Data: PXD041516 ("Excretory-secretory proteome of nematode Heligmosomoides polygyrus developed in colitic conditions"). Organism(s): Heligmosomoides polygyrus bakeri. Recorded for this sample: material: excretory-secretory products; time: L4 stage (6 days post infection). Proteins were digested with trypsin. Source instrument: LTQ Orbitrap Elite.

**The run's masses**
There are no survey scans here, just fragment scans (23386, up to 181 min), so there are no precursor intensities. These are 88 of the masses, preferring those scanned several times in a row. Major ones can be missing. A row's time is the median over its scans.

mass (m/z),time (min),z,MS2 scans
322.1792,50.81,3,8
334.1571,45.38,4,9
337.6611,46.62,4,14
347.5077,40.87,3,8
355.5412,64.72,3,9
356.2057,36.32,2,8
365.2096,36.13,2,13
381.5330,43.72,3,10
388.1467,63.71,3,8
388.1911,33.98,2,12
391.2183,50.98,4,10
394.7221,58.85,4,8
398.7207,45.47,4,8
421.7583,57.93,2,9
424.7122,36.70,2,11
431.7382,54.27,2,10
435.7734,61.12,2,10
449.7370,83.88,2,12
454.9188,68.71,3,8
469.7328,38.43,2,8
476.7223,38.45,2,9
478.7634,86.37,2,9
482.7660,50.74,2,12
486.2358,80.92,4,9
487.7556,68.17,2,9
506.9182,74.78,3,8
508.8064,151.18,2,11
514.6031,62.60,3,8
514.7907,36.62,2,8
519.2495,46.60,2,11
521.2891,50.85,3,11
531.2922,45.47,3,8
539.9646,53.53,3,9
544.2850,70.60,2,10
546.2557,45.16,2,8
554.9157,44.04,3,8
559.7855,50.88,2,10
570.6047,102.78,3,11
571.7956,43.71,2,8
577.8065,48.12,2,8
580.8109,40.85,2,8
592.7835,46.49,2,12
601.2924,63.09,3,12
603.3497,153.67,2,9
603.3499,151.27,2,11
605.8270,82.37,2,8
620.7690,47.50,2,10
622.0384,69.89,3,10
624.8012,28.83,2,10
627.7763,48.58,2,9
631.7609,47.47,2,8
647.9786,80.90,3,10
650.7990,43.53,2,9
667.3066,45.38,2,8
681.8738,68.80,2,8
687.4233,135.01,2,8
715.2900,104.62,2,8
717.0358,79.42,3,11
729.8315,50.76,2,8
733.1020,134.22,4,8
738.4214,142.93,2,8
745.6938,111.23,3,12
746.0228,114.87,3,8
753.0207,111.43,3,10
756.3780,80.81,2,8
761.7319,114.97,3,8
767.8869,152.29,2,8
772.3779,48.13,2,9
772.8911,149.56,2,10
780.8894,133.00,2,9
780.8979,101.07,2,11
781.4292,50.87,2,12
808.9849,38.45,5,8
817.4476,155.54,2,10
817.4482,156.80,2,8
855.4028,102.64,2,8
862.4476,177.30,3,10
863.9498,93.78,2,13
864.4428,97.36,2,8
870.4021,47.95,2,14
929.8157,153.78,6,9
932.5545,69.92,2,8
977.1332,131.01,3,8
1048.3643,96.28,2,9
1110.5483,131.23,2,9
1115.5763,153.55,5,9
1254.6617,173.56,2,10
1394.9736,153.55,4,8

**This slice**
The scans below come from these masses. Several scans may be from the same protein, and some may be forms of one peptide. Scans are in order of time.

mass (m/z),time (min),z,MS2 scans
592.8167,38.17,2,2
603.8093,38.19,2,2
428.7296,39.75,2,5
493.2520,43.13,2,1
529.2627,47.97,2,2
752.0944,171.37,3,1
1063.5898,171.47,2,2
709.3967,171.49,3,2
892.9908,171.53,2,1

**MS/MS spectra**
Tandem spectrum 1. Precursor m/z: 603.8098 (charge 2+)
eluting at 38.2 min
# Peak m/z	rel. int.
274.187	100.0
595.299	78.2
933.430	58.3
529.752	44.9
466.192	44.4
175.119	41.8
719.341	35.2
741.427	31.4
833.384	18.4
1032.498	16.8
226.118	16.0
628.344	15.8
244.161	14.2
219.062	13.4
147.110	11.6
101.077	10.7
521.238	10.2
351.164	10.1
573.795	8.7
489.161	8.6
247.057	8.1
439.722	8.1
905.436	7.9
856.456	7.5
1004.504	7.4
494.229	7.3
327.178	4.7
Suggested sequence: KAEDIPQEVR plus a sodium ion in place of a proton (+21.982 Da), site not determined
Estimated confidence: very likely
Not ruled out: none in contention
Source protein: Fatty-acid and retinol-binding protein 1 (Q962H2)
Peak annotations: [(175.119, "y1"), (226.118, "int. PQ"), (274.187, "y2"), (351.164, "b3"), (466.192, "b4"), (595.299, "precursor-NH3 2+"), (628.344, "y5"), (741.427, "y6"), (856.456, "y7"), (905.436, "a8"), (933.430, "b8"), (1004.504, "a9"), (1032.498, "b9")]

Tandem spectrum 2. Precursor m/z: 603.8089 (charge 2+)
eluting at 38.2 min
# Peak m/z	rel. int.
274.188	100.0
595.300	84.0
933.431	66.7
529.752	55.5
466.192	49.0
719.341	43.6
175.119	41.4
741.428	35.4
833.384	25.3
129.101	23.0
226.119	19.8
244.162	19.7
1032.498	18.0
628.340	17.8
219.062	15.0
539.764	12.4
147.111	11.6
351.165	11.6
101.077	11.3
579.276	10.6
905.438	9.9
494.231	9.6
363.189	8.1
Same precursor as scan 1 and at about the same time. Shared peaks include that scan's b3, b4, b8, b9, y1, y2, y5 and y6.
Suggested sequence: KAEDIPQEVR, carrying a sodium ion in place of a proton (+21.982 Da) at an undetermined site
Estimated confidence: very likely
Not ruled out: none in contention
Source protein: Fatty-acid and retinol-binding protein 1 (Q962H2)
Peak annotations: [(175.119, "y1"), (226.119, "int. PQ"), (274.188, "y2"), (351.165, "b3"), (466.192, "b4"), (539.764, "y9 2+"), (579.276, "b5"), (595.300, "precursor-NH3 2+"), (628.340, "y5"), (741.428, "y6"), (905.438, "a8"), (933.431, "b8"), (1032.498, "b9")]

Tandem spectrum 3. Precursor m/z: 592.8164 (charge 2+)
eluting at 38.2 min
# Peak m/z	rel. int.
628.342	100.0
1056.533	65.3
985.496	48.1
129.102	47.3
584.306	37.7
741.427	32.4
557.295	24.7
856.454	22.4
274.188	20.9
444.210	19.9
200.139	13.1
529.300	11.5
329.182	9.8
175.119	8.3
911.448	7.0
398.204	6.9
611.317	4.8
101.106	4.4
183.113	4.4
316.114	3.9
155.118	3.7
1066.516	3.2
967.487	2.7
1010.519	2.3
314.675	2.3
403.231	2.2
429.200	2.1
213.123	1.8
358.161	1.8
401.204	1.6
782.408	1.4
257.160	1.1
Relative to scan 2, this peptide measures about 21.98 Da lighter. Recurring here: scan 2's y1, y2, y5 and y6. Shifted by that mass: scan 2's b3 to 329.182, b4 to 444.210, b5 to 557.295, b8 to 911.448, b9 to 1010.519.
Suggested sequence: KAEDIPQEVR
Estimated confidence: near certain
Not ruled out: none in contention
Source protein: Fatty-acid and retinol-binding protein 1 (Q962H2)
Peak annotations: [(101.106, "a1"), (175.119, "y1"), (183.113, "b2-NH3"), (200.139, "b2"), (257.160, "y2-NH3"), (274.188, "y2"), (314.675, "y5 2+"), (316.114, "int. AED"), (329.182, "b3"), (358.161, "int. EDI"), (403.231, "y3"), (429.200, "int. AEDI"), (444.210, "b4"), (529.300, "a5"), (557.295, "b5"), (584.306, "precursor-NH3 2+"), (611.317, "y5-NH3"), (628.342, "y5"), (741.427, "y6"), (782.408, "b7"), (856.454, "y7"), (911.448, "b8"), (967.487, "y8-H2O"), (985.496, "y8"), (1010.519, "b9"), (1056.533, "y9")]

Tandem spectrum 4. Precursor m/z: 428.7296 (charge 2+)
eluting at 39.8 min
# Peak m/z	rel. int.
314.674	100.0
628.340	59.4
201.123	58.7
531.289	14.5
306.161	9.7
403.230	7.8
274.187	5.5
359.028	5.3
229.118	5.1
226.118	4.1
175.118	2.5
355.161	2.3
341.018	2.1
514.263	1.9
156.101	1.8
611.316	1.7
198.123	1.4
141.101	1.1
Compared with scan 3, the neutral mass is about 328.17 Da lighter. Shared peaks include scan 3's y1, y2, y3, y5 and y5 2+. Shifted by that mass: scan 3's b5 to 229.118 (b2 here).
Suggested sequence: DIPQEVR
Estimated confidence: near certain
Not ruled out: none in contention
Source protein: Fatty-acid and retinol-binding protein 1 (Q962H2)
Peak annotations: [(175.118, "y1"), (198.123, "int. PQ-CO"), (201.123, "a2"), (226.118, "int. PQ"), (229.118, "b2"), (274.187, "y2"), (306.161, "y5-NH3 2+"), (314.674, "y5 2+"), (355.161, "int. PQE"), (403.230, "y3"), (514.263, "y4-NH3"), (531.289, "y4"), (611.316, "y5-NH3"), (628.340, "y5")]

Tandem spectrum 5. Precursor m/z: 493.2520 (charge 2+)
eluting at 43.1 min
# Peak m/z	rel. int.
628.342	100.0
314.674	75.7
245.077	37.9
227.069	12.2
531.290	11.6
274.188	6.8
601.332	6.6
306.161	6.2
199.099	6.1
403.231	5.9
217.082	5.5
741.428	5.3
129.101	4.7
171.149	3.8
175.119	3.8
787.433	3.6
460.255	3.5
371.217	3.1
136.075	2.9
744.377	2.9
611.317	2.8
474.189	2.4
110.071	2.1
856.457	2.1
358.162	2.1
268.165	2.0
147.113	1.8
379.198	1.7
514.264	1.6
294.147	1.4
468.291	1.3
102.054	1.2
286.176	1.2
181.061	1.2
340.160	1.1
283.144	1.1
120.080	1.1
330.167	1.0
Relative to scan 4, this peptide measures about 129.04 Da heavier. Recurring here: that scan's y1, y2, y3, y4, y5 and y5 2+. Moved by the same mass: that scan's b2 to 358.162 (b3 here).
Suggested sequence: EDIPQEVR
Estimated confidence: near certain
Not ruled out: none in contention
Source protein: Fatty-acid and retinol-binding protein 1 (Q962H2)
Peak annotations: [(102.054, "a1"), (175.119, "y1"), (217.082, "a2"), (227.069, "b2-H2O"), (245.077, "b2"), (274.188, "y2"), (306.161, "y5-NH3 2+"), (314.674, "y5 2+"), (330.167, "a3"), (358.162, "b3"), (371.217, "y6 2+"), (403.231, "y3"), (514.264, "y4-NH3"), (531.290, "y4"), (611.317, "y5-NH3"), (628.342, "y5"), (741.428, "y6"), (856.457, "y7")]

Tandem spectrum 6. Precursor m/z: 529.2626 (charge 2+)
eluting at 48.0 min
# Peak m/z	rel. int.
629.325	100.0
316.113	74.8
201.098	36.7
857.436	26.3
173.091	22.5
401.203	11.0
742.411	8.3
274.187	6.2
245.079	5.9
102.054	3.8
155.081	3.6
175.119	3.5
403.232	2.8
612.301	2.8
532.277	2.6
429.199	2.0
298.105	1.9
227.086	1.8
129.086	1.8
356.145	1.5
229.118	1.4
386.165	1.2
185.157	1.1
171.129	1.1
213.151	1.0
Against scan 5, this peptide measures about 72.02 Da heavier. Shared peaks include scan 5's y1, y2 and y3.
Suggested sequence: AEDIPQ(deam)EVR
Estimated confidence: near certain
Not ruled out: none in contention
Source protein: Fatty-acid and retinol-binding protein 1 (Q962H2)
Peak annotations: [(102.054, "imm E"), (173.091, "a2"), (175.119, "y1"), (229.118, "int. DI"), (245.079, "int. ED"), (274.187, "y2"), (298.105, "b3-H2O"), (316.113, "b3"), (356.145, "int. PQ(deam)E"), (401.203, "a4"), (403.232, "y3"), (429.199, "b4"), (532.277, "y4"), (612.301, "y5-NH3"), (629.325, "y5"), (742.411, "y6"), (857.436, "y7")]

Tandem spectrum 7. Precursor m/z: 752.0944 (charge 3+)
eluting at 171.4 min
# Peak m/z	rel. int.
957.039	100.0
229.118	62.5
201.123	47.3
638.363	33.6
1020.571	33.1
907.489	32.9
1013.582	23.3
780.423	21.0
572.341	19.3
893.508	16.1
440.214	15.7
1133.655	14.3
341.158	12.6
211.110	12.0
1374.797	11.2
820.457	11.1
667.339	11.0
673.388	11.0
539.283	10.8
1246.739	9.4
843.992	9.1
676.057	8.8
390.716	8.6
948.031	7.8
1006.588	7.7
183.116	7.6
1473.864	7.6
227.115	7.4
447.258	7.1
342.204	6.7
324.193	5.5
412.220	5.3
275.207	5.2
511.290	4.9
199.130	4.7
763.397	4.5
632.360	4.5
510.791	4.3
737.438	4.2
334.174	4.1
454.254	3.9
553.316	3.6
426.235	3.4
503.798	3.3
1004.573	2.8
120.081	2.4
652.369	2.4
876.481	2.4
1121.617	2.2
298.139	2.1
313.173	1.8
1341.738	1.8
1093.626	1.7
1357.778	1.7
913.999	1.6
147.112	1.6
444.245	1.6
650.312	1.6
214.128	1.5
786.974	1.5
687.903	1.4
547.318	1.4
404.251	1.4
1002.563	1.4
Suggested sequence: EVLPENVVQLILSFTPAEKK
Estimated confidence: near certain
Not ruled out: none in contention
Source protein: Fatty-acid and retinol-binding protein 1 (Q962H2)
Peak annotations: [(120.081, "imm F"), (147.112, "y1"), (201.123, "a2"), (211.110, "b2-H2O"), (229.118, "b2"), (275.207, "y2"), (298.139, "int. PAE"), (324.193, "b3-H2O"), (342.204, "b3"), (404.251, "y3"), (426.235, "int. PAEK"), (440.214, "int. PENV"), (510.791, "y9 2+"), (511.290, "y9 2+ isotope"), (539.283, "int. PENVV"), (572.341, "y5"), (638.363, "y17 3+"), (667.339, "int. PENVVQ"), (673.388, "y6"), (676.057, "y18 3+"), (687.903, "y12 2+"), (737.438, "y13 2+"), (763.397, "b7-H2O"), (786.974, "y14 2+"), (820.457, "y7"), (843.992, "y15 2+"), (907.489, "y8"), (948.031, "y17-H2O 2+"), (957.039, "y17 2+"), (1002.563, "y9-H2O"), (1004.573, "y18-H2O 2+"), (1013.582, "y18 2+"), (1020.571, "y9"), (1093.626, "a10"), (1121.617, "b10"), (1133.655, "y10"), (1246.739, "y11"), (1357.778, "y12-NH3"), (1374.797, "y12"), (1473.864, "y13")]

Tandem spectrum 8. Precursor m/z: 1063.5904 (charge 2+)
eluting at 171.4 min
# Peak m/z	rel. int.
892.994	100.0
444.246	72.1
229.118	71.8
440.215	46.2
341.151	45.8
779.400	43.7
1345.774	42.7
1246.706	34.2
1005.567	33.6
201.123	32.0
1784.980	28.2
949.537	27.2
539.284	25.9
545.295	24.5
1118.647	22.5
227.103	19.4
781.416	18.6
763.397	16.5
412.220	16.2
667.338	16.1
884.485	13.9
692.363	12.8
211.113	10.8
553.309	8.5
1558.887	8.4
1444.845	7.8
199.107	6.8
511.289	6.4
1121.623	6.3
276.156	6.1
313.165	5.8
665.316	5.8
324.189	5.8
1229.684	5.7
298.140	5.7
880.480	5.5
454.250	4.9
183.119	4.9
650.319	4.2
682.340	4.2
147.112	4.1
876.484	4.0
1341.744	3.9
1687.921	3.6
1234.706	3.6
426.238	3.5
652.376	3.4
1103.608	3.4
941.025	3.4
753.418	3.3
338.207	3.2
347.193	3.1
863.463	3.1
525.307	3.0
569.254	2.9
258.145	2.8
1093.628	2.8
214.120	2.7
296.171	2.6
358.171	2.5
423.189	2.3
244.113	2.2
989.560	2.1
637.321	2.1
Compared with scan 7, the neutral mass is about 128.10 Da lighter. The peaks in common include that scan's b2, b10 and y1. Shifted by that mass: scan 7's y3 to 276.156 (y2 here), y5 to 444.246 (y4 here), y6 to 545.295 (y5 here), y7 to 692.363 (y6 here), y8 to 779.400 (y7 here).
Suggested sequence: EVLPENVVQLILSFTPAEK
Estimated confidence: near certain
Not ruled out: none in contention
Source protein: Fatty-acid and retinol-binding protein 1 (Q962H2)
Peak annotations: [(147.112, "y1"), (199.107, "int. TP"), (201.123, "a2"), (214.120, "int. NV"), (227.103, "int. PE"), (229.118, "b2"), (258.145, "y2-H2O"), (276.156, "y2"), (298.140, "int. PAE"), (324.189, "b3-H2O"), (347.193, "y3"), (426.238, "y4-H2O"), (440.215, "int. PENV"), (444.246, "y4"), (539.284, "int. PENVV"), (545.295, "y5"), (665.316, "b6-NH3"), (667.338, "int. PENVVQ"), (682.340, "b6"), (692.363, "y6"), (753.418, "a7"), (763.397, "b7-H2O"), (779.400, "y7"), (781.416, "b7"), (880.480, "b8"), (884.485, "y16-NH3 2+"), (892.994, "y16 2+"), (941.025, "y17-NH3 2+"), (949.537, "y17 2+"), (1005.567, "y9"), (1093.628, "a10"), (1103.608, "b10-H2O"), (1118.647, "y10"), (1121.623, "b10"), (1229.684, "y11-NH3"), (1234.706, "b11"), (1246.706, "y11"), (1345.774, "y12"), (1444.845, "y13"), (1558.887, "y14"), (1687.921, "y15"), (1784.980, "y16")]

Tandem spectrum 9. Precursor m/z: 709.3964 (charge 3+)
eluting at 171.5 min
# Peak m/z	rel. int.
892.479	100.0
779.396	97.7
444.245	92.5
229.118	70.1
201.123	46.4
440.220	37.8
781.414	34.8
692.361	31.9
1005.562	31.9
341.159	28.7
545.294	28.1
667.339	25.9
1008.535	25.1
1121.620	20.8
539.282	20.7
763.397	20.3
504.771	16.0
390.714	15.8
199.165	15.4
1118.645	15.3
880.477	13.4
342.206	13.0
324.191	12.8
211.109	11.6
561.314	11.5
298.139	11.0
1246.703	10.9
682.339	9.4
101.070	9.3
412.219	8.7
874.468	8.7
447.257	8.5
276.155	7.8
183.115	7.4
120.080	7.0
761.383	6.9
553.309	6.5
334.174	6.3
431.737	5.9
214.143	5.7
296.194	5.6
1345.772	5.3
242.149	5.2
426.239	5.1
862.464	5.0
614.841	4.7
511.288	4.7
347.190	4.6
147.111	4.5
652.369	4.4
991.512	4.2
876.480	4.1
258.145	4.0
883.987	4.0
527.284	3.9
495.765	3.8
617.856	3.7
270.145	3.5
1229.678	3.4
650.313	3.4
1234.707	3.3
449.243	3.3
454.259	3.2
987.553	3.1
The same neutral mass as scan 8, at another charge and at about the same time. Shared peaks include that scan's y4, y5, y6, y7, y9, y10, y11 and y12.
Suggested sequence: EVLPENVVQLILSFTPAEK
Estimated confidence: near certain
Not ruled out: none in contention
Source protein: Fatty-acid and retinol-binding protein 1 (Q962H2)
Peak annotations: [(101.070, "imm Q"), (120.080, "imm F"), (147.111, "y1"), (201.123, "a2"), (211.109, "b2-H2O"), (229.118, "b2"), (242.149, "int. QL"), (258.145, "y2-H2O"), (270.145, "int. TPA"), (276.155, "y2"), (298.139, "int. PAE"), (324.191, "b3-H2O"), (342.206, "b3"), (347.190, "y3"), (426.239, "y4-H2O"), (444.245, "y4"), (449.243, "int. LSFT"), (527.284, "y5-H2O"), (539.282, "int. PENVV"), (545.294, "y5"), (667.339, "int. PENVVQ"), (682.339, "b6"), (692.361, "y6"), (761.383, "y7-H2O"), (763.397, "b7-H2O"), (779.396, "y7"), (781.414, "b7"), (862.464, "b8-H2O"), (874.468, "y8-H2O"), (880.477, "b8"), (883.987, "y16-H2O 2+"), (892.479, "y8"), (987.553, "y9-H2O"), (991.512, "b9-NH3"), (1005.562, "y9"), (1008.535, "b9"), (1118.645, "y10"), (1121.620, "b10"), (1229.678, "y11-NH3"), (1234.707, "b11"), (1246.703, "y11"), (1345.772, "y12")]

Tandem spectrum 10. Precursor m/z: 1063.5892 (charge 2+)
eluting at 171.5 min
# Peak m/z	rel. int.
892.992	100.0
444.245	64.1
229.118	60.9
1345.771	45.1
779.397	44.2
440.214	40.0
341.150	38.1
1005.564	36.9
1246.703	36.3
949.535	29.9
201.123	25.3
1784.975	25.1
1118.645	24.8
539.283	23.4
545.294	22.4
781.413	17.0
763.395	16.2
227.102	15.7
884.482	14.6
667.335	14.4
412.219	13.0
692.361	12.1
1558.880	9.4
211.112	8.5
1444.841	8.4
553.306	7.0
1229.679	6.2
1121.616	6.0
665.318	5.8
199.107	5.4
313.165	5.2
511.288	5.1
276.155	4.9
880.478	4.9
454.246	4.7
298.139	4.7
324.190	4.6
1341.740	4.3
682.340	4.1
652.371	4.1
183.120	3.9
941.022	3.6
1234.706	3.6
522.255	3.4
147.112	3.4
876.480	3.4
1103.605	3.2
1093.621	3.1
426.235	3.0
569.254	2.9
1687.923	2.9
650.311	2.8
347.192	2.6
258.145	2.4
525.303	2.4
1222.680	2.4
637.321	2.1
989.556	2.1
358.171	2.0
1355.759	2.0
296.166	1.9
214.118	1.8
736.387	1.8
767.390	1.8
Same precursor as scan 8 and at about the same time. Recurring here: that scan's y11, y12, y13, y14, y15, y16, y16 2+ and y17 2+.
Suggested sequence: EVLPENVVQLILSFTPAEK
Estimated confidence: near certain
Not ruled out: none in contention
Source protein: Fatty-acid and retinol-binding protein 1 (Q962H2)
Peak annotations: [(147.112, "y1"), (199.107, "int. TP"), (201.123, "a2"), (214.118, "int. NV"), (227.102, "int. PE"), (229.118, "b2"), (258.145, "y2-H2O"), (276.155, "y2"), (298.139, "int. PAE"), (324.190, "b3-H2O"), (347.192, "y3"), (426.235, "y4-H2O"), (440.214, "int. PENV"), (444.245, "y4"), (539.283, "int. PENVV"), (545.294, "y5"), (665.318, "b6-NH3"), (682.340, "b6"), (692.361, "y6"), (763.395, "b7-H2O"), (779.397, "y7"), (781.413, "b7"), (880.478, "b8"), (884.482, "y16-NH3 2+"), (892.992, "y16 2+"), (941.022, "y17-NH3 2+"), (949.535, "y17 2+"), (1005.564, "y9"), (1093.621, "a10"), (1103.605, "b10-H2O"), (1118.645, "y10"), (1121.616, "b10"), (1229.679, "y11-NH3"), (1234.706, "b11"), (1246.703, "y11"), (1345.771, "y12"), (1444.841, "y13"), (1558.880, "y14"), (1687.923, "y15"), (1784.975, "y16")]

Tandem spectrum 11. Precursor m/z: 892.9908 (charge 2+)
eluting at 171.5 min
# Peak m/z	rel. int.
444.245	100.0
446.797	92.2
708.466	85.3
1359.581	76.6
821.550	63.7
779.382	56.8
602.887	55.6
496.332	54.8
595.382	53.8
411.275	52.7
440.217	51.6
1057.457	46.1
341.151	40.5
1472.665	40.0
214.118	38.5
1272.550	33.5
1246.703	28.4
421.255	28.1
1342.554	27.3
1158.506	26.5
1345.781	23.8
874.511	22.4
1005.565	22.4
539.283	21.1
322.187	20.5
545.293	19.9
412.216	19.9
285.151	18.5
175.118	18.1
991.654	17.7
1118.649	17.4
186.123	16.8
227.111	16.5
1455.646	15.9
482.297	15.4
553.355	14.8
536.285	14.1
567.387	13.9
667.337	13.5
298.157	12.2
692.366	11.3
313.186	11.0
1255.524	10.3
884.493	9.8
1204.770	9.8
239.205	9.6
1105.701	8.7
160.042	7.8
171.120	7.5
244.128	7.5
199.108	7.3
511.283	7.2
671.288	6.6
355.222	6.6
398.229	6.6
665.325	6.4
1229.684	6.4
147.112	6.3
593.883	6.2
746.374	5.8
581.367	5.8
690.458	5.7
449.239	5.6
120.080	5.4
Relative to scan 10, this peptide measures about 341.20 Da lighter. Recurring here: scan 10's y4, y5, y6, y7, y9, y10, y11 and y12. Shifted by that mass: that scan's b6 to 341.151 (b3 here), b7 to 440.217 (b4 here), b8 to 539.283 (b5 here).
Suggested sequence: PENVVQLILSFTPAEK
Estimated confidence: near certain
Not ruled out: none in contention
Source protein: Fatty-acid and retinol-binding protein 1 (Q962H2)
Peak annotations: [(120.080, "imm F"), (147.112, "y1"), (199.108, "a2"), (313.186, "int. NVV"), (341.151, "b3"), (440.217, "b4"), (444.245, "y4"), (449.239, "int. LSFT"), (539.283, "b5"), (545.293, "y5"), (667.337, "b6"), (692.366, "y6"), (779.382, "y7"), (884.493, "precursor-NH3 2+"), (1005.565, "y9"), (1118.649, "y10"), (1229.684, "y11-NH3"), (1246.703, "y11"), (1345.781, "y12")]

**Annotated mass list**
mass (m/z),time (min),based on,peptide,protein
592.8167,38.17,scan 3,KAEDIPQEVR,Fatty-acid and retinol-binding protein 1 (Q962H2)
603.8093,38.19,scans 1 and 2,KAEDIPQEVR with a sodium ion in place of a proton (+21.982 Da); the site is not settled,Fatty-acid and retinol-binding protein 1 (Q962H2)
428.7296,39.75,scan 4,DIPQEVR,Fatty-acid and retinol-binding protein 1 (Q962H2)
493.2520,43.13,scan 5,EDIPQEVR,Fatty-acid and retinol-binding protein 1 (Q962H2)
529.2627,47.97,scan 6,AEDIPQ(deam)EVR,Fatty-acid and retinol-binding protein 1 (Q962H2)
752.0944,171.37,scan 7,EVLPENVVQLILSFTPAEKK,Fatty-acid and retinol-binding protein 1 (Q962H2)
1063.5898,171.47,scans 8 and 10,EVLPENVVQLILSFTPAEK,Fatty-acid and retinol-binding protein 1 (Q962H2)
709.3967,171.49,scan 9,EVLPENVVQLILSFTPAEK,Fatty-acid and retinol-binding protein 1 (Q962H2)
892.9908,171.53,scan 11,PENVVQLILSFTPAEK,Fatty-acid and retinol-binding protein 1 (Q962H2)

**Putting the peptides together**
- Scans 1, 2, 3, 4, 5, 6, 7, 8, 9, 10 and 11: 7 peptides of Fatty-acid and retinol-binding protein 1 (Q962H2). These scans cover residues 21-50 of its 170 residues.